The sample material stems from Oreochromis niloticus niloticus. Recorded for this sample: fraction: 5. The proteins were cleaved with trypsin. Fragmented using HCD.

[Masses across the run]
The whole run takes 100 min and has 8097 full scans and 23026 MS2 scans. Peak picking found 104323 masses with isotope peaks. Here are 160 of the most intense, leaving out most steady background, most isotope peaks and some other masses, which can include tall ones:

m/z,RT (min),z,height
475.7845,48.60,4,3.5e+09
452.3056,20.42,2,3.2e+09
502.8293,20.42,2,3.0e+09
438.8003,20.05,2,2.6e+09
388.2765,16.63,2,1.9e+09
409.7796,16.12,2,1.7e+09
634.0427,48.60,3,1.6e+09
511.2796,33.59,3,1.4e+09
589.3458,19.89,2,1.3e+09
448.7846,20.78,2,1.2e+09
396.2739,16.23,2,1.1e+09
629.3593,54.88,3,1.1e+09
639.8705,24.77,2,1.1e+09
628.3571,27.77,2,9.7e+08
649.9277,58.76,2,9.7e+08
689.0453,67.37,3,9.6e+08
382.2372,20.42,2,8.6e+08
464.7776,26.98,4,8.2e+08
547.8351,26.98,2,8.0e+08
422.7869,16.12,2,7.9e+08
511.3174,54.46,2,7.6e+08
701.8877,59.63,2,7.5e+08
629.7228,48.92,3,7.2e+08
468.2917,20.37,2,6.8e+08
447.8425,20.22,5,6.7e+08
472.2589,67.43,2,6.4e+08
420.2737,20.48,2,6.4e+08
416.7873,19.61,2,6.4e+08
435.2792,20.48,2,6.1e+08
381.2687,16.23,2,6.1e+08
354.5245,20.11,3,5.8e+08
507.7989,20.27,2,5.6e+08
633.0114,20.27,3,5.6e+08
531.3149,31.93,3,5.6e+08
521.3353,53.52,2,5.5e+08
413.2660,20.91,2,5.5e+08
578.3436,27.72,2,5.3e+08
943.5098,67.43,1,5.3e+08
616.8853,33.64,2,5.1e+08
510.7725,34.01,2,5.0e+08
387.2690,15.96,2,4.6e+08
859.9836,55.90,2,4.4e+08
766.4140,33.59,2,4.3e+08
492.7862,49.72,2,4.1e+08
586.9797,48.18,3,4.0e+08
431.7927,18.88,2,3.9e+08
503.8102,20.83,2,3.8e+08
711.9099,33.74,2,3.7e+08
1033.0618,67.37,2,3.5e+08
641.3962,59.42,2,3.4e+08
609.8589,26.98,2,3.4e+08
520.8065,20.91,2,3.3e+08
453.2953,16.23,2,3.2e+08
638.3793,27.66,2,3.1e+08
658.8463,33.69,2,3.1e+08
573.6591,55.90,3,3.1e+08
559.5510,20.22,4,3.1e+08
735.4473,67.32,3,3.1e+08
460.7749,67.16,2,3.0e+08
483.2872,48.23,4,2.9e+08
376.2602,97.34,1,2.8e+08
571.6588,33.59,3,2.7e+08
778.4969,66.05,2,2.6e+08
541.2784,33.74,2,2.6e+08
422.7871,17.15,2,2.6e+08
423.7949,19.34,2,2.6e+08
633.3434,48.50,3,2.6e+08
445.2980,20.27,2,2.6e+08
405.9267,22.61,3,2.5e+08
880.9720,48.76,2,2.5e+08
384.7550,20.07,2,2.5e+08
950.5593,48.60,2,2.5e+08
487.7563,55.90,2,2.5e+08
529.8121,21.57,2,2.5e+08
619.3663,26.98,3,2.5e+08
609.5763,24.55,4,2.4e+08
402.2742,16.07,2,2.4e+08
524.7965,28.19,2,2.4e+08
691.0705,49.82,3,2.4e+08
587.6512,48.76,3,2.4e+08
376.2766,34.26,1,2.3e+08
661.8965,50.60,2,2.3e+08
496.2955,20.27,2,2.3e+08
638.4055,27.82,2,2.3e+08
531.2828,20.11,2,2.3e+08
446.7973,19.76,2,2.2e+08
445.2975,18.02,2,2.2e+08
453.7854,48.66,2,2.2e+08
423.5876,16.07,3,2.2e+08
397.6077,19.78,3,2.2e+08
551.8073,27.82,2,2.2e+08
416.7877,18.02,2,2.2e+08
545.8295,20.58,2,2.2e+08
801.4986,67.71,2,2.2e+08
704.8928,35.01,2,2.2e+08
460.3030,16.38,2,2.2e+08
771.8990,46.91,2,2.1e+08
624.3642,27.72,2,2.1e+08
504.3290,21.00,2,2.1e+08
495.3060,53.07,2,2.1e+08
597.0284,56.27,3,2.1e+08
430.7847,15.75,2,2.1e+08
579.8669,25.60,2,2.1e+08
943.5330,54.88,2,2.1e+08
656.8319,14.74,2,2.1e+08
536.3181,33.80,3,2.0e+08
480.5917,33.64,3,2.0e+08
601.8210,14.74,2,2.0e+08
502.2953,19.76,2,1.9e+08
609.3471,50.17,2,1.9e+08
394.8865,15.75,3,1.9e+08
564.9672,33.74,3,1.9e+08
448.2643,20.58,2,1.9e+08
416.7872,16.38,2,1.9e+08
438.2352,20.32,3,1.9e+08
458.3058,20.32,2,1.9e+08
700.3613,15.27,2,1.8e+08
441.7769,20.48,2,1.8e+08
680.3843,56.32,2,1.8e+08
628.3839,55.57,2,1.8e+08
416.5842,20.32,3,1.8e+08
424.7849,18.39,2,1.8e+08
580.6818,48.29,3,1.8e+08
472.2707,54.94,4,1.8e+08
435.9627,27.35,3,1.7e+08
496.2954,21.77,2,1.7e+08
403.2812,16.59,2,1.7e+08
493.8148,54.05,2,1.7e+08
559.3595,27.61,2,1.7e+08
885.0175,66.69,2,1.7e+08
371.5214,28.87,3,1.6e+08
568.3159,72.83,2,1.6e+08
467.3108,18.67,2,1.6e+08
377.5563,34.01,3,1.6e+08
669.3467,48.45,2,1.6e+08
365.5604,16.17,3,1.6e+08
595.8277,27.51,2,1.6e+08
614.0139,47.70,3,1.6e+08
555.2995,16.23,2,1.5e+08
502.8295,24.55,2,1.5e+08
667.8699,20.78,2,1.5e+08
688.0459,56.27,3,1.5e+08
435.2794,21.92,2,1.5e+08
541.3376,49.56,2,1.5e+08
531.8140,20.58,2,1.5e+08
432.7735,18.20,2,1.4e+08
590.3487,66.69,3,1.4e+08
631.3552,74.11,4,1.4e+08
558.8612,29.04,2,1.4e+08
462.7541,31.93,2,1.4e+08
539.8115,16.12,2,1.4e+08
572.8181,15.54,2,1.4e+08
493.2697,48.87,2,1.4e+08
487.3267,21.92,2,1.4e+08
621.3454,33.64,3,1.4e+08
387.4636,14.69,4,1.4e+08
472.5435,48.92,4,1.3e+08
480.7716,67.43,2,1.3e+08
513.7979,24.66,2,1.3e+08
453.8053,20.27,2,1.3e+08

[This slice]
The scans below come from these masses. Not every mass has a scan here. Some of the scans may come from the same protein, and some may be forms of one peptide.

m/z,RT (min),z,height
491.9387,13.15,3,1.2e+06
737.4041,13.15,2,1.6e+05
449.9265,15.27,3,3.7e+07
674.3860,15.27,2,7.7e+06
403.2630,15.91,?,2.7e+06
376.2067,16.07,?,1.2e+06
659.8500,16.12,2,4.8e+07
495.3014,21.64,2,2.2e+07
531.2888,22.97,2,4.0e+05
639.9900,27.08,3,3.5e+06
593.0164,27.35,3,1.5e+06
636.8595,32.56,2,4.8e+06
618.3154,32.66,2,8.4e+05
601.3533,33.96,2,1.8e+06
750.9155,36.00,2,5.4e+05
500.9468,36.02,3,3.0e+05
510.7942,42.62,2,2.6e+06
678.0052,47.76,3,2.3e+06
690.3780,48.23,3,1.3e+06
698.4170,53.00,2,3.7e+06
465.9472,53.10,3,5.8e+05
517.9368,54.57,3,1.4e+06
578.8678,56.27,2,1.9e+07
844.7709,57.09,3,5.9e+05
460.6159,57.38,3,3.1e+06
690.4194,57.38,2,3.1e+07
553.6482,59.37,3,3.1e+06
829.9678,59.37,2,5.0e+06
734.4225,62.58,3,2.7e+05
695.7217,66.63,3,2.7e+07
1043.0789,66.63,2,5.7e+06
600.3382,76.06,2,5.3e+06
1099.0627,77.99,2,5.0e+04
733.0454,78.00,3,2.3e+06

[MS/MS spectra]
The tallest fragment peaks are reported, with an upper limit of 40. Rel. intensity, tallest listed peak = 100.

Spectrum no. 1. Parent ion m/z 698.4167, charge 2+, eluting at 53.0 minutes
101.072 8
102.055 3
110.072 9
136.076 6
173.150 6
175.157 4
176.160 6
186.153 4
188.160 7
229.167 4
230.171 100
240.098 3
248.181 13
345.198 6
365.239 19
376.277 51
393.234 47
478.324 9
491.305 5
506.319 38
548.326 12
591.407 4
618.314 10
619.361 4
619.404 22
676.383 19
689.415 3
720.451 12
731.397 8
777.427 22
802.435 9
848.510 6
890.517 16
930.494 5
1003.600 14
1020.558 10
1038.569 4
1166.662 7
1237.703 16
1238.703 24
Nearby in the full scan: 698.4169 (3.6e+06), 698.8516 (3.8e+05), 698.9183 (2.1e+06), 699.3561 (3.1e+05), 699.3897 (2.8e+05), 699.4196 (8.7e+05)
Identified fragments:
- y1 +K[TMT6plex], 376.277
- y2 +D, 491.305
- y3 +G, 548.326
- y4 +A, 619.361
- y5 +G, 676.383
- y6 +T, 777.427
- y7 +L, 890.517
- y8 +L, 1003.600
- b1 +[TMT6plex]-Y, 393.234
- b2 +L, 506.319
- b3 +L, 619.404
- b4 +T, 720.451
- b6 +GA, 848.510
- b8 +GD, 1020.558
- a1, 365.239
- a2, 478.324
- a3, 591.407
- p-H2O 2+, 689.415
- immonium Y, 136.076
- intact tag, 230.171
Top candidate: [TMT6plex]-YLLTGAGDK[TMT6plex] (0.99)
Source protein: Myosin-9 (MYH9, A0A669EBV6)

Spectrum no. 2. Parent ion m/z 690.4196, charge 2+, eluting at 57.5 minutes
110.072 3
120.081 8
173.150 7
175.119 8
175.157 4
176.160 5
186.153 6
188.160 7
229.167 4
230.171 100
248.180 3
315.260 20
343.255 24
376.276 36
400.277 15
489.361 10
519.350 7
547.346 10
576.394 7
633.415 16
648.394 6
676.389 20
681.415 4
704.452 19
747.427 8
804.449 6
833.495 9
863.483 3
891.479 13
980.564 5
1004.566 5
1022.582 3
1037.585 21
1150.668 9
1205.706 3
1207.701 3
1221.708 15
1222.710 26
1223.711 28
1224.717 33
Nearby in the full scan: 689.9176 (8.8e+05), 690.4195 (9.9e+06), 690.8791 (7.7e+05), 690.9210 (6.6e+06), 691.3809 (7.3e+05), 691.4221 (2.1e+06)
Identified fragments:
- y1 +K[TMT6plex], 376.276
- y2 +I, 489.361
- y3 +S, 576.394
- y4 +G, 633.415
- y5 +A, 704.452
- y6 +E, 833.495
- y7 +F, 980.564
- y8 +G, 1037.585
- b1 +[TMT6plex]-L, 343.255
- b2 +G, 400.277
- b3 +F, 547.346
- b4 +E, 676.389
- b5 +A, 747.427
- b6 +G, 804.449
- b7 +S, 891.479
- b8 +I, 1004.566
- a1, 315.260
- a3, 519.350
- a4, 648.394
- a7, 863.483
- p-H2O 2+, 681.415
- immonium F, 120.081
- intact tag, 230.171
Top candidate: [TMT6plex]-LGFEAGSIK[TMT6plex] (0.99)
Source protein: Myosin-9 (MYH9, A0A669EBV6)

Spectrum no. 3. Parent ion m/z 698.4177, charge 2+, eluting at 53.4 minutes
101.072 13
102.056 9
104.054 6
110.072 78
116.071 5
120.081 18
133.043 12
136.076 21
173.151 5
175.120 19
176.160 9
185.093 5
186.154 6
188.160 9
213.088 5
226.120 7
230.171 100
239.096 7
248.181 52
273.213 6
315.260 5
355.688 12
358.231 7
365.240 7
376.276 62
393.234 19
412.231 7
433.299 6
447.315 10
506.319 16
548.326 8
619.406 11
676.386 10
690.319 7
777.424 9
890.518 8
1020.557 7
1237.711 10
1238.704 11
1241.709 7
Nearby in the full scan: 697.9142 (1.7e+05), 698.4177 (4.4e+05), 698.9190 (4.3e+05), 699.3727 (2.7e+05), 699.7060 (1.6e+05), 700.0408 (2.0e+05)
The same precursor as scan 1 and at about the same time. Shared peaks include scan 1's b2, b3, b8, y1, y3, y5, y6 and y7.
Identified fragments:
- y1 +K[TMT6plex], 376.276
- y3 +GD, 548.326
- y5 +GA, 676.386
- y6 +T, 777.424
- y7 +L, 890.518
- b1 +[TMT6plex]-Y, 393.234
- b2 +L, 506.319
- b3 +L, 619.406
- b8, 1020.557
- a1, 365.240
- immonium Y, 136.076
- intact tag, 230.171
Top candidate: [TMT6plex]-YLLTGAGDK[TMT6plex] (0.99)
Source protein: Myosin-9 (MYH9, A0A669EBV6)

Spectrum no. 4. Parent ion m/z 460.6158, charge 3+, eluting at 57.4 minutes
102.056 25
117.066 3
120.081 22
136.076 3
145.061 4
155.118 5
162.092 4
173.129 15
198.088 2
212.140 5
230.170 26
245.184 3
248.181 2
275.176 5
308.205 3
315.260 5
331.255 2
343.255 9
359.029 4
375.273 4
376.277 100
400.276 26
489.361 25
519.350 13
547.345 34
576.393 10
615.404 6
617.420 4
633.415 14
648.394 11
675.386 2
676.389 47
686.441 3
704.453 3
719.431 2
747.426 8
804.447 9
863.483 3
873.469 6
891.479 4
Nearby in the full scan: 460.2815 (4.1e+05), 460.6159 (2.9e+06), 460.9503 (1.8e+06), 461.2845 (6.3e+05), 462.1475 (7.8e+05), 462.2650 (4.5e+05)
The same neutral mass as scan 2, at another charge and at about the same time. The peaks in common include scan 2's b5, b6, b7, y1, y2, y3, y4 and y5.
Identified fragments:
- y1 +K[TMT6plex], 376.277
- y2 +I, 489.361
- y2 2+, 245.184
- y3 +S, 576.393
- y4 +G, 633.415
- y5 +A, 704.453
- b1 +[TMT6plex]-L, 343.255
- b2 +G, 400.276
- b3 +F, 547.345
- b4 +E, 676.389
- b5 +A, 747.426
- b6 +G, 804.447
- b7 +S, 891.479
- y4-H2O, 615.404
- y4-H2O 2+, 308.205
- y5-H2O, 686.441
- b7-H2O, 873.469
- a1, 315.260
- a3, 519.350
- a4, 648.394
- a5, 719.431
- a7, 863.483
- int GS-CO, 117.066
- int GS, 145.061
- immonium E, 102.056
- immonium F, 120.081
- intact tag, 230.170
Top candidate: [TMT6plex]-LGFEAGSIK[TMT6plex] (0.99)
Source protein: Myosin-9 (MYH9, A0A669EBV6)

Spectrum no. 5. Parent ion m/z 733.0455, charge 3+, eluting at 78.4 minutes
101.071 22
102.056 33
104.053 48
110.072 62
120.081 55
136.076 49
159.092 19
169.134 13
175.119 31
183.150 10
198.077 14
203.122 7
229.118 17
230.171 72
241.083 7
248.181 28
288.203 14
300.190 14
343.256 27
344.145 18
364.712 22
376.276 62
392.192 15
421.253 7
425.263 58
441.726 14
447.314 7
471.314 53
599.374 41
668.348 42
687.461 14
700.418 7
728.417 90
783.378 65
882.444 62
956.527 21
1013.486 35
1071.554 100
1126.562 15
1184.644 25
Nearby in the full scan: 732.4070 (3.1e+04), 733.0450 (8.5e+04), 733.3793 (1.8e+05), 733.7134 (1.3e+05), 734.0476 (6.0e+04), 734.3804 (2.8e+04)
Identified fragments:
- y1 +R, 175.119
- y2 +L, 288.203
- y3 +H, 425.263
- y5 +QD, 668.348
- y6 +D, 783.378
- y6 2+, 392.192
- y7 +V, 882.444
- y7 2+, 441.726
- y8 +M, 1013.486
- y9 +L, 1126.562
- b1 +[TMT6plex]-L, 343.256
- b2 +Q, 471.314
- b3 +Q, 599.374
- b4 +E, 728.417
- b6 +LD, 956.527
- b7 +D, 1071.554
- b8 +L, 1184.644
- a4, 700.418
- int LD, 229.118
- int LDD, 344.145
- immonium Q, 101.071
- immonium E, 102.056
- immonium M, 104.053
- immonium H, 110.072
- intact tag, 230.171
Top candidate: [TMT6plex]-LQQELDDLMVDQDHLR (0.99)
Source protein: a variant or close relative of Myosin-9 (MYH9, A0A669EBV6)

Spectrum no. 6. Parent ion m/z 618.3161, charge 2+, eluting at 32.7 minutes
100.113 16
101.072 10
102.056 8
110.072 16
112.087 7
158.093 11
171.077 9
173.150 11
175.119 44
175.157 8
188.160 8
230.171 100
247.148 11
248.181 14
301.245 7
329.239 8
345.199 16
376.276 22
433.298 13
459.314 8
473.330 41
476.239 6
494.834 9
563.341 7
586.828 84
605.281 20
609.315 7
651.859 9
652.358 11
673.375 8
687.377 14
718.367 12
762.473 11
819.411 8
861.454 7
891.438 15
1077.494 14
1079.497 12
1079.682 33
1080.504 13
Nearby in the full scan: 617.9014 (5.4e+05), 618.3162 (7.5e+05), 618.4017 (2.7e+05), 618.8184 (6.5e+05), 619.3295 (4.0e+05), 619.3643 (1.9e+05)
Identified fragments:
- y1 +R, 175.119
- y7, 891.438
- b1 +[TMT6plex]-D, 345.199
- b2 +M, 476.239
- b3 +E, 605.281
- b4 +L, 718.367
- b5 +T, 819.411
- y1-NH3, 158.093
- p-H2O 2+, 609.315
- immonium Q, 101.072
- immonium E, 102.056
- immonium R-NH3, 112.087
- intact tag, 230.171
Top candidate: [TMT6plex]-DMELTNQR (0.99)
Source protein: a variant or close relative of Myosin-9 (MYH9, A0A669EBV6)

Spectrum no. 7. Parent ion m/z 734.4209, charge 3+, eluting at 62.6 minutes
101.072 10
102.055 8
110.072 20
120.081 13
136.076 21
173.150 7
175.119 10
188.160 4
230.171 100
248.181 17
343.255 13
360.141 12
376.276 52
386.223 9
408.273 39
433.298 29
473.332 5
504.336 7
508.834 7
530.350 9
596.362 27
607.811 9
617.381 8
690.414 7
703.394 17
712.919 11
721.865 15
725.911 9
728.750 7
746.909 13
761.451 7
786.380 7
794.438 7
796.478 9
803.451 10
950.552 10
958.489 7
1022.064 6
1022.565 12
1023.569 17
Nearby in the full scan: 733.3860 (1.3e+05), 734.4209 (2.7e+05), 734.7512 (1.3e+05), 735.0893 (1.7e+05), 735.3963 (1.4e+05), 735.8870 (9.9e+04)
Identified fragments:
- y1 +K[TMT6plex], 376.276
- y2 +G, 433.298
- y3 +Y, 596.362
- y5 +SL, 796.478
- b1 +[TMT6plex]-L, 343.255
- b3 2+ +K[TMT6plex]D, 408.273
- b9 2+, 703.394
- b10 2+ +S, 746.909
- b11 2+ +L, 803.451
- b11-H2O 2+, 794.438
- p-NH3 3+, 728.750
- immonium Y, 136.076
- intact tag, 230.171
Top candidate: [TMT6plex]-LK[TMT6plex]DLSMSGDSLYGK[TMT6plex] (0.99)
Source protein: EMILIN-1 (LOC100707680, I3J5A2)

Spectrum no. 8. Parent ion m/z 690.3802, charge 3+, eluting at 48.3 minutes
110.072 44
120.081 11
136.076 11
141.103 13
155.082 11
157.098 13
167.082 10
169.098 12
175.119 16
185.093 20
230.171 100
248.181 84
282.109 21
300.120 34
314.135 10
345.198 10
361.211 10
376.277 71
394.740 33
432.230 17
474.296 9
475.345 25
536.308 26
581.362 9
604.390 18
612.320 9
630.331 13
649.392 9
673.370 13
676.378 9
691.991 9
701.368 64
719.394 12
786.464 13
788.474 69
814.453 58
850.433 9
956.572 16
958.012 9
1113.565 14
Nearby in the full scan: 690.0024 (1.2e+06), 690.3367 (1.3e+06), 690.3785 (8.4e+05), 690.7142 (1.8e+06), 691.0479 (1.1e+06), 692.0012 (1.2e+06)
Identified fragments:
- y1 +K[TMT6plex], 376.277
- y2 +V, 475.345
- y3 +E, 604.390
- y5 +PS, 788.474
- y5 2+, 394.740
- y7 +PA, 956.572
- b1 +[TMT6plex]-D, 345.198
- b2 +S, 432.230
- b4 +PT, 630.331
- b5 +A, 701.368
- b6 +L, 814.453
- b9 +PSD, 1113.565
- b4-H2O, 612.320
- a5, 673.370
- int PA-CO, 141.103
- int SP-CO, 157.098
- int SP-H2O, 167.082
- int PA, 169.098
- int SP, 185.093
- int PSD-H2O, 282.109
- int PSD, 300.120
- int PSE, 314.135
- intact tag, 230.171
Top candidate: [TMT6plex]-DSPTALPSDPAPSEVK[TMT6plex] (0.99)
Source protein: Coiled-coil domain containing 9 (CCDC9, A0A669AZC1)

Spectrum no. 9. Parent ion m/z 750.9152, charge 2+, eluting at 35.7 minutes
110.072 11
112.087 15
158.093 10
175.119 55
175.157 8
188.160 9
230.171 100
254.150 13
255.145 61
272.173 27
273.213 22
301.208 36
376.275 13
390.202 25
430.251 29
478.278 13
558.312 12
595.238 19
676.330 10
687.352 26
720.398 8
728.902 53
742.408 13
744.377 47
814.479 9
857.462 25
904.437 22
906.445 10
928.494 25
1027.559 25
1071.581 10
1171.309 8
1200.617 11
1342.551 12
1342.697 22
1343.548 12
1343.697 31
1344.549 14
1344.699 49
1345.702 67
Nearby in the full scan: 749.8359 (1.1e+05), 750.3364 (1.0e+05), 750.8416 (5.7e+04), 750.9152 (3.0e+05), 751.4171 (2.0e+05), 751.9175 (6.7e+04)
Identified fragments:
- y1 +R, 175.119
- y2 +P, 272.173
- y8, 814.479
- y10 +QE, 1071.581
- y11 +E, 1200.617
- b1 +[TMT6plex]-A, 301.208
- b2 +E, 430.251
- b3 +Q, 558.312
- b4 +E, 687.352
- b5 +G, 744.377
- b6 +I, 857.462
- b7 +A, 928.494
- b8 +V, 1027.559
- y1-NH3, 158.093
- y2-NH3, 255.145
- a1, 273.213
- p-NH3 2+, 742.408
- immonium R-NH3, 112.087
- intact tag, 230.171
Top candidate: [TMT6plex]-AEQEGIAVTTPR (0.99)
Source protein: Coiled-coil domain containing 9 (CCDC9, A0A669AZC1)

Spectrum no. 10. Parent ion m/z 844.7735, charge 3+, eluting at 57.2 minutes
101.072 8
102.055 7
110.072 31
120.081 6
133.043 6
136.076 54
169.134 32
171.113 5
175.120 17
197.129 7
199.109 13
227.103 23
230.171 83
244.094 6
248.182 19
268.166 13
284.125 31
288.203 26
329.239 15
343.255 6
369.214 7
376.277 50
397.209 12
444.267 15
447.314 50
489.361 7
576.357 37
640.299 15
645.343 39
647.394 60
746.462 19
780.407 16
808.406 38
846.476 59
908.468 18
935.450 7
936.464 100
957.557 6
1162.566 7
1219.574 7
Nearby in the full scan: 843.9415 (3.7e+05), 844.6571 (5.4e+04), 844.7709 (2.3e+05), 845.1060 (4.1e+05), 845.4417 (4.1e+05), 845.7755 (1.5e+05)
Identified fragments:
- y1 +K[TMT6plex], 376.277
- y2 +A, 447.314
- y3 +E, 576.357
- y4 +A, 647.394
- y5 +V, 746.462
- y7 +NP, 957.557
- b1 +[TMT6plex]-V, 329.239
- b2 +D, 444.267
- b5 +SGG, 645.343
- b6 +Y, 808.406
- b7 +Q, 936.464
- b9 +PE, 1162.566
- b10 +G, 1219.574
- a6, 780.407
- a7, 908.468
- int PV-CO, 169.134
- int GL, 171.113
- int PV, 197.129
- int PE-CO, 199.109
- int PE, 227.103
- int EN, 244.094
- int PVA, 268.166
- int PEG, 284.125
- int PEGL, 397.209
- int PEGLEN, 640.299
- immonium Q, 101.072
- immonium E, 102.055
- immonium Y, 136.076
- intact tag, 230.171
Top candidate: [TMT6plex]-VDSGGYQPEGLENNPVAEAK[TMT6plex] (0.99)
Source protein: EMILIN-1 (LOC100707680, I3J5A2)

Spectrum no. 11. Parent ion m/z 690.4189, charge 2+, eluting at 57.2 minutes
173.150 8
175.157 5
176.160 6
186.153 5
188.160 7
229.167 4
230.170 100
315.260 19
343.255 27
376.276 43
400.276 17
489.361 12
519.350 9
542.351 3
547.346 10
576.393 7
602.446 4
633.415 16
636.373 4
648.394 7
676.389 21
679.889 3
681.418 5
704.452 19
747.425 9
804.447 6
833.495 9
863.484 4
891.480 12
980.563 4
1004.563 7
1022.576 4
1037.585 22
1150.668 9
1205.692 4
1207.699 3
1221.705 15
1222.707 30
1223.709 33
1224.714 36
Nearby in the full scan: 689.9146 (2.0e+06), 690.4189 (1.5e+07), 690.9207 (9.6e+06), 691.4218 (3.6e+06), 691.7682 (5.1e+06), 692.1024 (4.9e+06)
The same precursor as scan 2 and at about the same time. Recurring here: that scan's y1, y2, y3, y4, y5, y6, y7 and y8.
Identified fragments:
- y1 +K[TMT6plex], 376.276
- y2 +I, 489.361
- y3 +S, 576.393
- y4 +G, 633.415
- y5 +A, 704.452
- y6 +E, 833.495
- y7 +F, 980.563
- y8 +G, 1037.585
- b1 +[TMT6plex]-L, 343.255
- b2 +G, 400.276
- b3 +F, 547.346
- b4 +E, 676.389
- b5 +A, 747.425
- b6 +G, 804.447
- b7 +S, 891.480
- b8 +I, 1004.563
- a1, 315.260
- a3, 519.350
- a4, 648.394
- a7, 863.484
- p-H2O 2+, 681.418
- intact tag, 230.170
Top candidate: [TMT6plex]-LGFEAGSIK[TMT6plex] (0.99)
Source protein: Myosin-9 (MYH9, A0A669EBV6)

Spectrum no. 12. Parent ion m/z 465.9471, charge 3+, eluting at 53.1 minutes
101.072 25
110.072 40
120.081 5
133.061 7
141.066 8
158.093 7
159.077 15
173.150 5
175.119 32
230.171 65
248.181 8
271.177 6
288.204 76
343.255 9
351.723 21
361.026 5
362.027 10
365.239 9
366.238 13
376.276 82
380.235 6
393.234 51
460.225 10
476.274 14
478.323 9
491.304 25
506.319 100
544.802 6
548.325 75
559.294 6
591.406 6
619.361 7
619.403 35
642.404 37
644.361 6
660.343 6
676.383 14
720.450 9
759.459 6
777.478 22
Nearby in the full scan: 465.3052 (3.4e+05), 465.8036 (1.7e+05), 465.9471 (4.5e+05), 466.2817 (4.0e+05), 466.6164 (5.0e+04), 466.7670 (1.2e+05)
The same neutral mass as scan 1, at another charge and at about the same time. The peaks in common include that scan's b2, b3, b4, y1, y2, y3, y4 and y5.
Identified fragments:
- y1 +K[TMT6plex], 376.276
- y2 +D, 491.304
- y3 +G, 548.325
- y4 +A, 619.361
- y5 +G, 676.383
- b1 +[TMT6plex]-Y, 393.234
- b2 +L, 506.319
- b3 +L, 619.403
- b4 +T, 720.450
- b5 +G, 777.478
- b5-H2O, 759.459
- a1, 365.239
- a2, 478.323
- a3, 591.406
- int TG-H2O, 141.066
- int TG, 159.077
- intact tag, 230.171
Top candidate: [TMT6plex]-YLLTGAGDK[TMT6plex] (0.99)
Source protein: Myosin-9 (MYH9, A0A669EBV6)

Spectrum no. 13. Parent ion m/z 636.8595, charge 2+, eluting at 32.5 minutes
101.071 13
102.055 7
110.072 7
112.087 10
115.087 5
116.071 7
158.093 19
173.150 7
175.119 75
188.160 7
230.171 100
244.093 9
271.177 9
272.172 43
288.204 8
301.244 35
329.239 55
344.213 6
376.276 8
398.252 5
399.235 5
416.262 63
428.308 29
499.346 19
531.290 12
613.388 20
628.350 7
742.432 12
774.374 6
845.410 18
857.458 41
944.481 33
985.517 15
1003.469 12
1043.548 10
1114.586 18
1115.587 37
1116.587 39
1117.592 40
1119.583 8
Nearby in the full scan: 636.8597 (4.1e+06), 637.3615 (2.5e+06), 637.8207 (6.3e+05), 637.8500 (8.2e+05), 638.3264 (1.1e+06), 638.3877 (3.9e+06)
Identified fragments:
- y1 +R, 175.119
- y2 +I, 288.204
- y3 +Q, 416.262
- y4 +D, 531.290
- y6 +NE, 774.374
- y7 +A, 845.410
- y8 +V, 944.481
- b1 +[TMT6plex]-V, 329.239
- b2 +V, 428.308
- b3 +A, 499.346
- b4 +N, 613.388
- b5 +E, 742.432
- b6 +D, 857.458
- b7 +Q, 985.517
- y1-NH3, 158.093
- y2-NH3, 271.177
- y3-H2O, 398.252
- y3-NH3, 399.235
- a1, 301.244
- p-NH3 2+, 628.350
- int NE, 244.093
- immonium Q, 101.071
- immonium E, 102.055
- immonium R-NH3, 112.087
- intact tag, 230.171
Top candidate: [TMT6plex]-VVANEDQIR (0.99)
Source protein: EMILIN-1 (LOC100707680, I3J5A2)

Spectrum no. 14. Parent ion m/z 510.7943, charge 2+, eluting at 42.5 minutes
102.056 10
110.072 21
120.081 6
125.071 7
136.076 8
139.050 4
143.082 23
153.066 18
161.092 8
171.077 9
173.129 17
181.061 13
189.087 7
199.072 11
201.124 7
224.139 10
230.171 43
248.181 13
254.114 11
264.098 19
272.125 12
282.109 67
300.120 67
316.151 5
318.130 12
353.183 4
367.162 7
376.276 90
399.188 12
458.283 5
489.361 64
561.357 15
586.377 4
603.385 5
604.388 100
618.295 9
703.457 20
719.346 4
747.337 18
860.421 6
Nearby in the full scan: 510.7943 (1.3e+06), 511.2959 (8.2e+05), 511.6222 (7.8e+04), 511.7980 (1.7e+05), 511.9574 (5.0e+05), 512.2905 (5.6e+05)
Identified fragments:
- y1 +K[TMT6plex], 376.276
- y2 +L, 489.361
- y3 +D, 604.388
- y4 +V, 703.457
- b3 +[Acetyl]-SST, 318.130
- y3-H2O, 586.377
- b2-H2O, 199.072
- b3-H2O, 300.120
- b4-H2O, 399.188
- a1, 102.056
- a2, 189.087
- int TV-CO, 173.129
- int TV, 201.124
- int TVD, 316.151
- intact tag, 230.171
Top candidate: [Acetyl]-SSTVDLK[TMT6plex] (0.99)
Source protein: Coiled-coil domain containing 9 (CCDC9, A0A669AZC1)

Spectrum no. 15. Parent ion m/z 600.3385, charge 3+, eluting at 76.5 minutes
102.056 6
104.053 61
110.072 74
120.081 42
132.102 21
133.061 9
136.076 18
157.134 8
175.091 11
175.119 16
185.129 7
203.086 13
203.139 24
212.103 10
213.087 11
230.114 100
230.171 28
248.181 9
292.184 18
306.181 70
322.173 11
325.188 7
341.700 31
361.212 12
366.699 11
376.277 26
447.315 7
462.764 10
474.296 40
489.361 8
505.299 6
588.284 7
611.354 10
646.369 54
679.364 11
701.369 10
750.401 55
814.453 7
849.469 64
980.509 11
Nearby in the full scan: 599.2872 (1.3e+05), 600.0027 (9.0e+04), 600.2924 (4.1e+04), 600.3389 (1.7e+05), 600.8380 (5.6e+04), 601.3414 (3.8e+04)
Identified fragments:
- y1 +R, 175.119
- y5, 646.369
- b1 +[TMT6plex]-M, 361.212
- b2 +I, 474.296
- b3 +H, 611.354
- b3 2+, 306.181
- b4 2+ +A, 341.700
- b6 2+ +LE, 462.764
- int AL-CO, 157.134
- int AL, 185.129
- int PN, 212.103
- int DP, 213.087
- int PNL, 325.188
- immonium E, 102.056
- immonium M, 104.053
- immonium H, 110.072
- immonium F, 120.081
- intact tag, 230.171
Top candidate: [TMT6plex]-MIHALELDPNLFR at M+1 (0.98)
Source protein: a variant or close relative of Myosin-9 (MYH9, A0A669EBV6)

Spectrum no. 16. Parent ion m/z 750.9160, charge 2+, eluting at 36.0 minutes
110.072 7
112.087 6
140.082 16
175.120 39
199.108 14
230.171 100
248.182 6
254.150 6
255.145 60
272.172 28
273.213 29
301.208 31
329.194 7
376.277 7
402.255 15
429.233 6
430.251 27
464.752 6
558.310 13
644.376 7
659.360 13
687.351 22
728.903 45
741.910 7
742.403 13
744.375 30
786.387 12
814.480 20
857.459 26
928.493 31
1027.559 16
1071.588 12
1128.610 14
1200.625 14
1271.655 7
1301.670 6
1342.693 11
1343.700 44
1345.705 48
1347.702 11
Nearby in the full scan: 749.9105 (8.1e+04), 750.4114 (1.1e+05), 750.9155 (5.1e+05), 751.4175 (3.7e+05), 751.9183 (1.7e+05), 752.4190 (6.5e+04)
Same precursor as scan 9 and at about the same time. Shared peaks include scan 9's b6, b7, b8, y1, y2, y8, y10 and y11.
Identified fragments:
- y1 +R, 175.120
- y2 +P, 272.172
- y6, 644.376
- y8 +GI, 814.480
- y10 +QE, 1071.588
- y11 +E, 1200.625
- b1 +[TMT6plex]-A, 301.208
- b2 +E, 430.251
- b3 +Q, 558.310
- b4 +E, 687.351
- b5 +G, 744.375
- b6 +I, 857.459
- b7 +A, 928.493
- b8 +V, 1027.559
- b9 +T, 1128.610
- y2-NH3, 255.145
- a1, 273.213
- a2, 402.255
- a4, 659.360
- p-H2O 2+, 741.910
- p-NH3 2+, 742.403
- int TP, 199.108
- immonium R-NH3, 112.087
- intact tag, 230.171
Top candidate: [TMT6plex]-AEQEGIAVTTPR (0.99)
Source protein: Coiled-coil domain containing 9 (CCDC9, A0A669AZC1)

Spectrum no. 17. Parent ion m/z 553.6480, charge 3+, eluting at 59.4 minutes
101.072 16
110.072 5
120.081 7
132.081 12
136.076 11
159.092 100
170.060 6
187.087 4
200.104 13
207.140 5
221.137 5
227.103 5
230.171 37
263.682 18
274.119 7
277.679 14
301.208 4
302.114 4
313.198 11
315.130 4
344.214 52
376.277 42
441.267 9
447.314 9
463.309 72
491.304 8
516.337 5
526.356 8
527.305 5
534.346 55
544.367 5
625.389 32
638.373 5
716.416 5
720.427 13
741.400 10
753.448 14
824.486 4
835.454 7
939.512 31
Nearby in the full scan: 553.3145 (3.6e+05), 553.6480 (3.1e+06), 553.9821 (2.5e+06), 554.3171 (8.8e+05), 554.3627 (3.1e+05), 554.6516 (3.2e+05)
Identified fragments:
- y1 +K[TMT6plex], 376.277
- y2 +S, 463.309
- y3 +A, 534.346
- y4 +W, 720.427
- y5 +D, 835.454
- b1 +[TMT6plex]-N, 344.214
- b2 +P, 441.267
- b4 +LA, 625.389
- b5 +Q, 753.448
- b6 +A, 824.486
- b7 +D, 939.512
- y3-H2O, 516.337
- a3, 526.356
- int AQ, 200.104
- int DW-CO, 274.119
- int DW, 302.114
- int QAD, 315.130
- immonium Q, 101.072
- immonium W, 159.092
- intact tag, 230.171
Top candidate: [TMT6plex]-NPLAQADWASK[TMT6plex] (0.99)
Source protein: Myosin-9 (MYH9, A0A669EBV6)

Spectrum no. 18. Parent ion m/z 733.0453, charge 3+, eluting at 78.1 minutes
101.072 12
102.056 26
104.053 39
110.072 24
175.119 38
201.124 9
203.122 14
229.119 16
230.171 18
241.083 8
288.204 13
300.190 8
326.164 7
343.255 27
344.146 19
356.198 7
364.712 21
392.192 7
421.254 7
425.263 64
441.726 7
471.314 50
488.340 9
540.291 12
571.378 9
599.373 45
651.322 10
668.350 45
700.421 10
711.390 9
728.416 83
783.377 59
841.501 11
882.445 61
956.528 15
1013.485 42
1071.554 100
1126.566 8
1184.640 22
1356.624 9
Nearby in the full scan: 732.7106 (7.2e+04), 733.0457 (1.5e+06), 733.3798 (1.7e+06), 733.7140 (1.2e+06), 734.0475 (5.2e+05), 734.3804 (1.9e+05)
The same precursor as scan 5 and at about the same time. The peaks in common include scan 5's y3, y5, y6, y6 2+, y7, y7 2+, y8 and y9.
Identified fragments:
- y1 +R, 175.119
- y2 +L, 288.204
- y3 +H, 425.263
- y4 +D, 540.291
- y5 +Q, 668.350
- y6 +D, 783.377
- y6 2+, 392.192
- y7 +V, 882.445
- y7 2+, 441.726
- y8 +M, 1013.485
- y9 +L, 1126.566
- y11 +DD, 1356.624
- b1 +[TMT6plex]-L, 343.255
- b2 +Q, 471.314
- b3 +Q, 599.373
- b4 +E, 728.416
- b5 +L, 841.501
- b6 +D, 956.528
- b7 +D, 1071.554
- b8 +L, 1184.640
- y5-NH3, 651.322
- y5-NH3 2+, 326.164
- b4-NH3, 711.390
- a3, 571.378
- a4, 700.421
- int LD-CO, 201.124
- int LD, 229.119
- int LDD, 344.146
- immonium Q, 101.072
- immonium E, 102.056
- immonium M, 104.053
- immonium H, 110.072
- intact tag, 230.171
Top candidate: [TMT6plex]-LQQELDDLMVDQDHLR (0.99)
Source protein: a variant or close relative of Myosin-9 (MYH9, A0A669EBV6)

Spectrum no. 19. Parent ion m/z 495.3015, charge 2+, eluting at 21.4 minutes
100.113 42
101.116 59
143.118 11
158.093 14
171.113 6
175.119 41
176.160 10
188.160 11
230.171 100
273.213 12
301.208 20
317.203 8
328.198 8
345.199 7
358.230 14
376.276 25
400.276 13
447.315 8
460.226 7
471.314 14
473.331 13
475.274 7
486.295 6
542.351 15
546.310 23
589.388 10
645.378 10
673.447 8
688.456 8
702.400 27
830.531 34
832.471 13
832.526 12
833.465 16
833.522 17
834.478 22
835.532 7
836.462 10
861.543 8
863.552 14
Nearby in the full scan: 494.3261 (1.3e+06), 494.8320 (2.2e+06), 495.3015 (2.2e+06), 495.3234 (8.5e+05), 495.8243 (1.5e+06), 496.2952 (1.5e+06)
Identified fragments:
- y1 +R, 175.119
- b3 +[TMT6plex]-GST, 475.274
- b4 +A, 546.310
- b5 +V, 645.378
- b6 +G, 702.400
- y1-NH3, 158.093
- y3-NH3, 328.198
- p-H2O 2+, 486.295
- intact tag, 230.171
Top candidate: [TMT6plex]-GSTAVGIR (0.95)
Source protein: Proteasome 20S subunit alpha 8 (PSMA8, I3JTN0)

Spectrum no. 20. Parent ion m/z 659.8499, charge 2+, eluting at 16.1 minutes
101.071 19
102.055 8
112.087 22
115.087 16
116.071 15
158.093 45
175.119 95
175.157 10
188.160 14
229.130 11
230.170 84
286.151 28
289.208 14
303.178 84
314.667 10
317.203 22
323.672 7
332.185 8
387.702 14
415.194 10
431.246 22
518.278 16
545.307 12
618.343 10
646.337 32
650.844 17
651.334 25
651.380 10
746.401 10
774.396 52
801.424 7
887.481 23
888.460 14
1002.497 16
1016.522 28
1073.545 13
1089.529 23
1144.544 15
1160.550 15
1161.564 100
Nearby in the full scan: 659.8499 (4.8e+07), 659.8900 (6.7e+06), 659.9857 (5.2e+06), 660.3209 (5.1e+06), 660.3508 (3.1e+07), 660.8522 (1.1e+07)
Identified fragments:
- y1 +R, 175.119
- y3 +GA, 303.178
- y5 +LE, 545.307
- y7 +QQ, 801.424
- y8 +S, 888.460
- y9 +N, 1002.497
- b1 +[TMT6plex]-S, 317.203
- b2 +N, 431.246
- b3 +S, 518.278
- b4 +Q, 646.337
- b5 +Q, 774.396
- b6 +L, 887.481
- b7 +E, 1016.522
- b8 +G, 1073.545
- y1-NH3, 158.093
- y2-NH3, 229.130
- y3-NH3, 286.151
- y4-NH3, 415.194
- a1, 289.208
- a4, 618.343
- a5, 746.401
- p-H2O 2+, 650.844
- p-NH3 2+, 651.334
- immonium Q, 101.071
- immonium E, 102.055
- immonium R-NH3, 112.087
- intact tag, 230.170
Top candidate: [TMT6plex]-SNSQQLEGAR (0.99)
Source protein: a variant or close relative of Myosin-9 (MYH9, A0A669EBV6)

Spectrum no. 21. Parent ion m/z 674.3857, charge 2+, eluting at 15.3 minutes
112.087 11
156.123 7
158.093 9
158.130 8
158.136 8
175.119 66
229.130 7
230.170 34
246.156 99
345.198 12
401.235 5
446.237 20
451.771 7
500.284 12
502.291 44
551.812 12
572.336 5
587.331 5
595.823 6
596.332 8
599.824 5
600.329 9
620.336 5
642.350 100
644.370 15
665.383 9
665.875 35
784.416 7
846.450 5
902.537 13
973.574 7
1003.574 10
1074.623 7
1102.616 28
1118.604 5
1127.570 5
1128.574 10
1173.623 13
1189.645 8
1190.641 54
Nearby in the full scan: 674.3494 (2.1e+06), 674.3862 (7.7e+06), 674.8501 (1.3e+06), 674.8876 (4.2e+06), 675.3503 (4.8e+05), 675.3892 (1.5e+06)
Identified fragments:
- y1 +R, 175.119
- y2 +A, 246.156
- y4 +AE, 446.237
- y7 +K[TMT6plex]AE, 1003.574
- y7 2+, 502.291
- b1 +[TMT6plex]-D, 345.198
- b4 +K[TMT6plex]AE, 902.537
- b4 2+, 451.771
- b5 +A, 973.574
- b6 +E, 1102.616
- b6 2+, 551.812
- b7 2+ +A, 587.331
- y1-NH3, 158.093
- y2-NH3, 229.130
- a6, 1074.623
- p-H2O 2+, 665.383
- p-NH3 2+, 665.875
- immonium R-NH3, 112.087
- intact tag, 230.170
Top candidate: [TMT6plex]-DK[TMT6plex]AEAEAR (0.99)
Source protein: a variant or close relative of Myosin-9 (MYH9, A0A669EBV6)

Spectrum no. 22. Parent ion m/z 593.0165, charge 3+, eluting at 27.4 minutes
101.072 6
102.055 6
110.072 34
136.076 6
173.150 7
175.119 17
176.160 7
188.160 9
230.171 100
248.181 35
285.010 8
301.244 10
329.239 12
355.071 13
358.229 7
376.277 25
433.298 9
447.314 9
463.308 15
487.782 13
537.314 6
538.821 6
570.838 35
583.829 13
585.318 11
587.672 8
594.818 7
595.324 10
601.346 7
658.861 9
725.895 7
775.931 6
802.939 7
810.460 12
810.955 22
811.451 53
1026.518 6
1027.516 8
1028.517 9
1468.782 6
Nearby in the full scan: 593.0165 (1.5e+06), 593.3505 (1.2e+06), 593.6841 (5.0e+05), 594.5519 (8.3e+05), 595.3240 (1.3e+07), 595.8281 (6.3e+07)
Identified fragments:
- y1 +K[TMT6plex], 376.277
- y2 +A, 447.314
- b4 2+, 487.782
- b5 2+ +V, 537.314
- b6 2+ +Q, 601.346
- immonium Q, 101.072
- immonium E, 102.055
- intact tag, 230.171
Top candidate: [TMT6plex]-EK[TMT6plex]EEVQEAK[TMT6plex] (0.90)
Source protein: Bromodomain adjacent to zinc finger domain protein 1A (BAZ1A, I3JZN7)

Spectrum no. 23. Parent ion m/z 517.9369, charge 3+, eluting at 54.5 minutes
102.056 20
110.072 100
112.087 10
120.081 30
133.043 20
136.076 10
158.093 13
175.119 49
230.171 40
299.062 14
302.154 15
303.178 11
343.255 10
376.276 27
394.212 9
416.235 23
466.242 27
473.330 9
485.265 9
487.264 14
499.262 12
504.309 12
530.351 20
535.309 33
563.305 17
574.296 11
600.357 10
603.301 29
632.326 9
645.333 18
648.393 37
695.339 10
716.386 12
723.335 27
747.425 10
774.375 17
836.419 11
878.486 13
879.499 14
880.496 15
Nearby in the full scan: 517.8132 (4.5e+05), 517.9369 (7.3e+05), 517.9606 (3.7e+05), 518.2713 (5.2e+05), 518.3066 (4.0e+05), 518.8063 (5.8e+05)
Identified fragments:
- y1 +R, 175.119
- y3 +AG, 303.178
- y4 +Y, 466.242
- y5 +H, 603.301
- y5 2+, 302.154
- y6 +I, 716.386
- b2 +[TMT6plex]-AD, 416.235
- b3 +F, 563.305
- b4 +C[Carbamidomethyl], 723.335
- b5 +I, 836.419
- y1-NH3, 158.093
- a3, 535.309
- a4, 695.339
- immonium H, 110.072
- immonium R-NH3, 112.087
- immonium F, 120.081
- immonium C(cam), 133.043
- immonium Y, 136.076
- intact tag, 230.171
Top candidate: [TMT6plex]-ADFC[Carbamidomethyl]IIHYAGR (0.99)
Source protein: a variant or close relative of Myosin-9 (MYH9, A0A669EBV6)

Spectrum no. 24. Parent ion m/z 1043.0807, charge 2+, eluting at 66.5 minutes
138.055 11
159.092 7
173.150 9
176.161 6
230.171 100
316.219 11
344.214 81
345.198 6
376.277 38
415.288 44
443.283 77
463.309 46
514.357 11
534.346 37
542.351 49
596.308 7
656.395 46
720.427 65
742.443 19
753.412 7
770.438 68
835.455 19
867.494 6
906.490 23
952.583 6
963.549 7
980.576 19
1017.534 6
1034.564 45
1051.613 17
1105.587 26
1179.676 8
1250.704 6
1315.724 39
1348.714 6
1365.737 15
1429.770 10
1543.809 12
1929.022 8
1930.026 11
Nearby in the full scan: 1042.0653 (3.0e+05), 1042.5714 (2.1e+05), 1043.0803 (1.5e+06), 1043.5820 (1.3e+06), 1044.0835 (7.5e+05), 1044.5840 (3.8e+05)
Against scan 17, this peptide measures about 426.22 Da heavier. Recurring here: scan 17's b1, y1, y2, y3, y4 and y5. Shifted by that mass: that scan's b2 to 867.494 (b6 here), b4 to 1051.613 (b8 here), b5 to 1179.676 (b9 here), b6 to 1250.704 (b10 here), b7 to 1365.737 (b11 here).
Identified fragments:
- y1 +K[TMT6plex], 376.277
- y2 +S, 463.309
- y3 +A, 534.346
- y4 +W, 720.427
- y5 +D, 835.455
- y6 +A, 906.490
- y8 +AQ, 1105.587
- y10 +PL, 1315.724
- y11 +N, 1429.770
- y12 +N, 1543.809
- b1 +[TMT6plex]-N, 344.214
- b2 +V, 443.283
- b3 +V, 542.351
- b4 +N, 656.395
- b5 +N, 770.438
- b6 +P, 867.494
- b7 +L, 980.576
- b8 +A, 1051.613
- b9 +Q, 1179.676
- b10 +A, 1250.704
- b11 +D, 1365.737
- b5-NH3, 753.412
- b7-NH3, 963.549
- b11-NH3, 1348.714
- a1, 316.219
- a2, 415.288
- a3, 514.357
- a5, 742.443
- a7, 952.583
- int PLAQAD, 596.308
- immonium W, 159.092
- intact tag, 230.171
Top candidate: [TMT6plex]-NVVNNPLAQADWASK[TMT6plex] (0.99)
Source protein: Myosin-9 (MYH9, A0A669EBV6)

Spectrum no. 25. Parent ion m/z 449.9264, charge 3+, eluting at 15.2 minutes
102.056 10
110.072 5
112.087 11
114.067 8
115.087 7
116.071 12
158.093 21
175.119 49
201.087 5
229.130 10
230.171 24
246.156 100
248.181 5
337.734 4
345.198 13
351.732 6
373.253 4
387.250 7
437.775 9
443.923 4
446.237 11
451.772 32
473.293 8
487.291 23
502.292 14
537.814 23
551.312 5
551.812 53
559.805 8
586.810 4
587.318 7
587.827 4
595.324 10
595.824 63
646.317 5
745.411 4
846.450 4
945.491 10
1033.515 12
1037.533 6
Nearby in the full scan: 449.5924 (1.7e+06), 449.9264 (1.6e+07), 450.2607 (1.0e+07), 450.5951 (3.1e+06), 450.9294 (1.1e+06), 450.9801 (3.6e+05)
The same neutral mass as scan 21, in a different charge state and at about the same time. Shared peaks include scan 21's b1, b4 2+, b6 2+, y1, y2, y4 and y7 2+.
Identified fragments:
- y1 +R, 175.119
- y2 +A, 246.156
- y4 +AE, 446.237
- y6 +AE, 646.317
- y7 2+ +K[TMT6plex], 502.292
- b1 +[TMT6plex]-D, 345.198
- b2 2+ +K[TMT6plex], 351.732
- b3 2+ +A, 387.250
- b4 2+ +E, 451.772
- b5 2+ +A, 487.291
- b6 2+ +E, 551.812
- y1-NH3, 158.093
- y2-NH3, 229.130
- p-H2O 3+, 443.923
- int AE, 201.087
- immonium E, 102.056
- immonium R-NH3, 112.087
- intact tag, 230.171
Top candidate: [TMT6plex]-DK[TMT6plex]AEAEAR (0.99)
Source protein: a variant or close relative of Myosin-9 (MYH9, A0A669EBV6)

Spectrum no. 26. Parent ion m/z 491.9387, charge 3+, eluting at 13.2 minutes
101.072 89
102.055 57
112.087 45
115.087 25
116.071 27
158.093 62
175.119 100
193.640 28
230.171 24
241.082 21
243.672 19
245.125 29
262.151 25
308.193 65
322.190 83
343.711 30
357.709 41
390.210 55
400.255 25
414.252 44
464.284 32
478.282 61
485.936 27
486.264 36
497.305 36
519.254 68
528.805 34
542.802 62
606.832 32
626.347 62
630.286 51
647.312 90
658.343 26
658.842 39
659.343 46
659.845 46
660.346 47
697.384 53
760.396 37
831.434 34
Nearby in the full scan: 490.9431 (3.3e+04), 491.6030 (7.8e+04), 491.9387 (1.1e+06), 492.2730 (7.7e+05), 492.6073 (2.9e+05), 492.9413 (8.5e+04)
Identified fragments:
- y1 +R, 175.119
- y2 +S, 262.151
- y3 +Q, 390.210
- y4 +E, 519.254
- y5 +Q, 647.312
- y6 +L, 760.396
- y7 +A, 831.434
- b1 2+ +[TMT6plex]-R, 193.640
- b3 2+ +QE, 322.190
- b4 2+ +A, 357.709
- b5 2+ +L, 414.252
- b6 2+ +Q, 478.282
- b7 2+ +E, 542.802
- b8 2+ +Q, 606.832
- y1-NH3, 158.093
- y2-NH3, 245.125
- y5-NH3, 630.286
- b2-NH3, 497.305
- b3-NH3, 626.347
- b4-NH3, 697.384
- p-H2O 3+, 485.936
- p-NH3 3+, 486.264
- immonium Q, 101.072
- immonium E, 102.055
- immonium R-NH3, 112.087
- intact tag, 230.171
Top candidate: [TMT6plex]-RQEALQEQSR (0.99)
Source protein: CDK5 regulatory subunit associated protein 3 (CDK5RAP3, I3KP97)

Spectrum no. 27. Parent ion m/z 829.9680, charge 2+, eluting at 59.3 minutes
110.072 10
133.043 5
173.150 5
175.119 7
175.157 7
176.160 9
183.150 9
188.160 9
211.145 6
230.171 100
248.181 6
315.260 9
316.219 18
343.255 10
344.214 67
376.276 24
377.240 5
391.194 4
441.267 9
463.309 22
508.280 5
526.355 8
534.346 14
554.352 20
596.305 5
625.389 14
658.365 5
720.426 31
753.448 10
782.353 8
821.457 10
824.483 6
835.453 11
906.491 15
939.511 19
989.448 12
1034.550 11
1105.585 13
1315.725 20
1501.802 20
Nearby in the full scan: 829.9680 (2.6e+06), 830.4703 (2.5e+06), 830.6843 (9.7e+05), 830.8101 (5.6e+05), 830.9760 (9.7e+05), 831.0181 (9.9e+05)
The same neutral mass as scan 17, at another charge and at about the same time. Shared peaks include scan 17's b5, b6, b7, y1, y2, y3, y4 and y5.
Identified fragments:
- y1 +K[TMT6plex], 376.276
- y2 +S, 463.309
- y3 +A, 534.346
- y4 +W, 720.426
- y5 +D, 835.453
- y6 +A, 906.491
- y7 +Q, 1034.550
- y8 +A, 1105.585
- y10 +PL, 1315.725
- y10 2+, 658.365
- b1 +[TMT6plex]-N, 344.214
- b2 +P, 441.267
- b3 +L, 554.352
- b4 +A, 625.389
- b5 +Q, 753.448
- b6 +A, 824.483
- b7 +D, 939.511
- a1, 316.219
- a3, 526.355
- p-NH3 2+, 821.457
- int PL-CO, 183.150
- int PL, 211.145
- int PLAQAD, 596.305
- intact tag, 230.171
Top candidate: [TMT6plex]-NPLAQADWASK[TMT6plex] (0.99)
Source protein: Myosin-9 (MYH9, A0A669EBV6)

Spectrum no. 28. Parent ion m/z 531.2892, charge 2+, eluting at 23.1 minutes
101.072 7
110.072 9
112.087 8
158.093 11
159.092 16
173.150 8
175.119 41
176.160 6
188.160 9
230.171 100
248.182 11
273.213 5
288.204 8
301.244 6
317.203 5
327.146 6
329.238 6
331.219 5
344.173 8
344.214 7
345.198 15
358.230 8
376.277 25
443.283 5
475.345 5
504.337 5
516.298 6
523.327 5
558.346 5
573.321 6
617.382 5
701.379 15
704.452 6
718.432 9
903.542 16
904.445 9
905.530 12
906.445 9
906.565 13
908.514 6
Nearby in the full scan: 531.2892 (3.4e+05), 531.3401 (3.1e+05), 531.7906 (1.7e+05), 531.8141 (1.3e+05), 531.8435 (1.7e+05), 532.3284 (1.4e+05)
Identified fragments:
- y1 +R, 175.119
- b1 +[TMT6plex]-N, 344.214
- b3 +AT, 516.298
- b4 +G, 573.321
- b5 +Q, 701.379
- y1-NH3, 158.093
- y2-NH3, 344.173
- immonium Q, 101.072
- immonium R-NH3, 112.087
- immonium W, 159.092
- intact tag, 230.171
Top candidate: [TMT6plex]-NATGQWR (0.75)
Source protein: Coiled-coil domain containing 9 (CCDC9, A0A669AZC1), if the peptide is right

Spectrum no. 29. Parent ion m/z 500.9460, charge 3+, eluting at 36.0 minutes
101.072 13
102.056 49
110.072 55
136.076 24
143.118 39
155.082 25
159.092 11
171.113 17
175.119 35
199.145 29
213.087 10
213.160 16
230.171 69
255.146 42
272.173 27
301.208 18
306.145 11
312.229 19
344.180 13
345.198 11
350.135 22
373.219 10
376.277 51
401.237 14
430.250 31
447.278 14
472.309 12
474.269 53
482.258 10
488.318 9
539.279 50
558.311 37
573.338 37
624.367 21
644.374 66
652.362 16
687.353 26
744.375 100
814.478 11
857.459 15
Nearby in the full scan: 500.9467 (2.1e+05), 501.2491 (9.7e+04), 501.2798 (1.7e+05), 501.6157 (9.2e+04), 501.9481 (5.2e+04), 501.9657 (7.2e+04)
Same neutral mass as scan 9, in a different charge state and at about the same time. The peaks in common include that scan's b2, b3, b4, b5, b6, y1, y2 and y8.
Identified fragments:
- y1 +R, 175.119
- y2 +P, 272.173
- y3 +T, 373.219
- y4 +T, 474.269
- y5 +V, 573.338
- y6 +A, 644.374
- y8 +GI, 814.478
- b1 +[TMT6plex]-A, 301.208
- b2 +E, 430.250
- b3 +Q, 558.311
- b4 +E, 687.353
- b5 +G, 744.375
- b6 +I, 857.459
- y2-NH3, 255.146
- int GI-CO, 143.118
- int GI, 171.113
- immonium Q, 101.072
- immonium E, 102.056
- intact tag, 230.171
Top candidate: [TMT6plex]-AEQEGIAVTTPR (0.99)
Source protein: Coiled-coil domain containing 9 (CCDC9, A0A669AZC1)

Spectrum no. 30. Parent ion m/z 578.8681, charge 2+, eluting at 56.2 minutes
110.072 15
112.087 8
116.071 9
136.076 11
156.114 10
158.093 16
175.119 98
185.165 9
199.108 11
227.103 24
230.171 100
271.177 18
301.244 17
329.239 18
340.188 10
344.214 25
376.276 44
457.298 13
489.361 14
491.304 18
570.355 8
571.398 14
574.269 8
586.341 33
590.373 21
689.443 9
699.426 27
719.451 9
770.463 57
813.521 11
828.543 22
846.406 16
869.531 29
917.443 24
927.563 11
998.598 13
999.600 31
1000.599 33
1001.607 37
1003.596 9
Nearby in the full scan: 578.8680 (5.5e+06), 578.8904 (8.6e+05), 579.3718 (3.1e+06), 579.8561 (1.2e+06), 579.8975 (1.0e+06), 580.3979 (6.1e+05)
Identified fragments:
- y1 +R, 175.119
- y5, 571.398
- y7 +IE, 813.521
- b1 +[TMT6plex]-N, 344.214
- b2 +I, 457.298
- b3 +E, 586.341
- b4 +L, 699.426
- b5 +A, 770.463
- b6 +V, 869.531
- y1-NH3, 158.093
- y2-NH3, 271.177
- p-NH3 2+, 570.355
- immonium R-NH3, 112.087
- intact tag, 230.171
Top candidate: [TMT6plex]-NIELAVIR (0.99)
Source protein: Proteasome 20S subunit alpha 8 (PSMA8, I3JTN0)

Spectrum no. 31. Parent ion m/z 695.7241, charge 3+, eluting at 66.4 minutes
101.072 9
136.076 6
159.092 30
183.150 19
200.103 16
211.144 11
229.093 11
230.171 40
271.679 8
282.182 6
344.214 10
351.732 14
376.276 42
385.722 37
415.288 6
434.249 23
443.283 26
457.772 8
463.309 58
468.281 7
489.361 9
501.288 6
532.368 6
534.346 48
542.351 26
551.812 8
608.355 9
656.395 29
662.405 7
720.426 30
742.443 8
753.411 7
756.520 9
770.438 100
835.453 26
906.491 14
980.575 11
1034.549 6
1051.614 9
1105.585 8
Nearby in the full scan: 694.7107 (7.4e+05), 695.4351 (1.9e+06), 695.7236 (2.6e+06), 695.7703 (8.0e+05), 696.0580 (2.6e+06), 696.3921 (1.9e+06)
Same neutral mass as scan 24, in a different charge state and at about the same time. Shared peaks include that scan's b8, y1, y2, y3, y4, y5, y6 and y8.
Identified fragments:
- y1 +K[TMT6plex], 376.276
- y2 +S, 463.309
- y3 +A, 534.346
- y4 +W, 720.426
- y5 +D, 835.453
- y6 +A, 906.491
- y7 +Q, 1034.549
- y8 +A, 1105.585
- b1 +[TMT6plex]-N, 344.214
- b2 +V, 443.283
- b3 +V, 542.351
- b4 +N, 656.395
- b5 +N, 770.438
- b7 +PL, 980.575
- b8 +A, 1051.614
- b5-NH3, 753.411
- a2, 415.288
- a5, 742.443
- int PL-CO, 183.150
- int AQ, 200.103
- int PL, 211.144
- int NN, 229.093
- int PLA, 282.182
- immonium Q, 101.072
- immonium W, 159.092
- intact tag, 230.171
Top candidate: [TMT6plex]-NVVNNPLAQADWASK[TMT6plex] (0.99)
Source protein: Myosin-9 (MYH9, A0A669EBV6)

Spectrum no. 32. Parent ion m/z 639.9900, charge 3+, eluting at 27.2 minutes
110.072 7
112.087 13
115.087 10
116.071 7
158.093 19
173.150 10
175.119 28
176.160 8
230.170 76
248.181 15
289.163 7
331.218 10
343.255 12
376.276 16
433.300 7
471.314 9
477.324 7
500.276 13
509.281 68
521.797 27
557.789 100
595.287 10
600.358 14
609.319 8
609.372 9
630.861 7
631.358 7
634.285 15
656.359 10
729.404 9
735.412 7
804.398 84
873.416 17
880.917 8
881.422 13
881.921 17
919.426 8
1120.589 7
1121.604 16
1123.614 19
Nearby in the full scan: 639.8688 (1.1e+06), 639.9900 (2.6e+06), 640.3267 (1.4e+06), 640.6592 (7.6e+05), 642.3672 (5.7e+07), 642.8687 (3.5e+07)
Identified fragments:
- y1 +R, 175.119
- y3 +GG, 289.163
- y10, 804.398
- y11 +N[Deamidated], 919.426
- y14 2+ +GGR, 595.287
- b1 +[TMT6plex]-L, 343.255
- b2 +Q, 471.314
- b3 +E, 600.358
- b4 +E, 729.404
- b7 2+ +GGR, 500.276
- b8 2+ +N[Deamidated], 557.789
- y1-NH3, 158.093
- immonium R-NH3, 112.087
- intact tag, 230.170
Top candidate: [TMT6plex]-LQEEGGRN[Deamidated]GLGGGSSGGR (0.99)
Source protein: EMILIN-1 (LOC100707680, I3J5A2)

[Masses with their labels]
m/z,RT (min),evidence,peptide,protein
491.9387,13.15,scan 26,[TMT6plex]-RQEALQEQSR,CDK5RAP3
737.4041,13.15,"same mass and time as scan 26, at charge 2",[TMT6plex]-RQEALQEQSR,CDK5RAP3
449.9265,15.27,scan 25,[TMT6plex]-DK[TMT6plex]AEAEAR,a variant or close relative of MYH9
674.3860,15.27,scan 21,[TMT6plex]-DK[TMT6plex]AEAEAR,a variant or close relative of MYH9
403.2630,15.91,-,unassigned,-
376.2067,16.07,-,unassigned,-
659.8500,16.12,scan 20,[TMT6plex]-SNSQQLEGAR,a variant or close relative of MYH9
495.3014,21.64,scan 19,[TMT6plex]-GSTAVGIR,PSMA8
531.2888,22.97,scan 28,[TMT6plex]-NATGQWR (uncertain),"CCDC9, if the peptide is right"
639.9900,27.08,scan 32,[TMT6plex]-LQEEGGRN[Deamidated]GLGGGSSGGR,EMILIN-1 (I3J5A2)
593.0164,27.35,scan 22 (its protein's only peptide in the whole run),[TMT6plex]-EK[TMT6plex]EEVQEAK[TMT6plex],BAZ1A (rests on one peptide)
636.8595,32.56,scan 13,[TMT6plex]-VVANEDQIR,EMILIN-1 (I3J5A2)
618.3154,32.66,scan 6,[TMT6plex]-DMELTNQR,a variant or close relative of MYH9
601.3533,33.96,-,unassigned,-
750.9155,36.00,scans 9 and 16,[TMT6plex]-AEQEGIAVTTPR,CCDC9
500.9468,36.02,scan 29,[TMT6plex]-AEQEGIAVTTPR,CCDC9
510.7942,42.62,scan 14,[Acetyl]-SSTVDLK[TMT6plex],CCDC9
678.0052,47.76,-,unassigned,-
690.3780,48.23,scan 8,[TMT6plex]-DSPTALPSDPAPSEVK[TMT6plex],CCDC9
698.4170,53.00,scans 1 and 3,[TMT6plex]-YLLTGAGDK[TMT6plex],MYH9
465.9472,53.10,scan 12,[TMT6plex]-YLLTGAGDK[TMT6plex],MYH9
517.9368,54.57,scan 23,[TMT6plex]-ADFC[Carbamidomethyl]IIHYAGR,a variant or close relative of MYH9
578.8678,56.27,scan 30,[TMT6plex]-NIELAVIR,PSMA8
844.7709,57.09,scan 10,[TMT6plex]-VDSGGYQPEGLENNPVAEAK[TMT6plex],EMILIN-1 (I3J5A2)
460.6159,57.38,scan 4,[TMT6plex]-LGFEAGSIK[TMT6plex],MYH9
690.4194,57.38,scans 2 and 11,[TMT6plex]-LGFEAGSIK[TMT6plex],MYH9
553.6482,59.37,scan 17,[TMT6plex]-NPLAQADWASK[TMT6plex],MYH9
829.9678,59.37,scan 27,[TMT6plex]-NPLAQADWASK[TMT6plex],MYH9
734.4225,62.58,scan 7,[TMT6plex]-LK[TMT6plex]DLSMSGDSLYGK[TMT6plex],EMILIN-1 (I3J5A2)
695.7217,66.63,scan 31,[TMT6plex]-NVVNNPLAQADWASK[TMT6plex],MYH9
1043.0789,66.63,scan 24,[TMT6plex]-NVVNNPLAQADWASK[TMT6plex],MYH9
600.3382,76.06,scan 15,[TMT6plex]-MIHALELDPNLFR at M+1,a variant or close relative of MYH9
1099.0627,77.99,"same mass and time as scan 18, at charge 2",[TMT6plex]-LQQELDDLMVDQDHLR,a variant or close relative of MYH9
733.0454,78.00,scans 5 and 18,[TMT6plex]-LQQELDDLMVDQDHLR,a variant or close relative of MYH9

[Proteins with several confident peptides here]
- Scans 1, 2, 3, 4, 5, 6, 11, 12, 15, 17, 18, 20, 21, 23, 24, 25, 27 and 31: 10 peptides of Myosin-9 (MYH9, A0A669EBV6) or of its close relatives.
- Scans 7, 10, 13 and 32: 4 peptides of EMILIN-1 (LOC100707680, I3J5A2). These scans cover residues 203-220, 577-585, 591-604 and 1069-1088 of its 1137 residues.
- Scans 8, 9, 14, 16 and 29: 3 peptides of Coiled-coil domain containing 9 (CCDC9, A0A669AZC1). These scans cover residues 2-8, 45-56 and 696-711 of its 795 residues. Scan 28 may belong here too.
- Scans 19 and 30: 2 peptides of Proteasome 20S subunit alpha 8 (PSMA8, I3JTN0). These scans cover residues 50-57 and 226-233 of its 270 residues.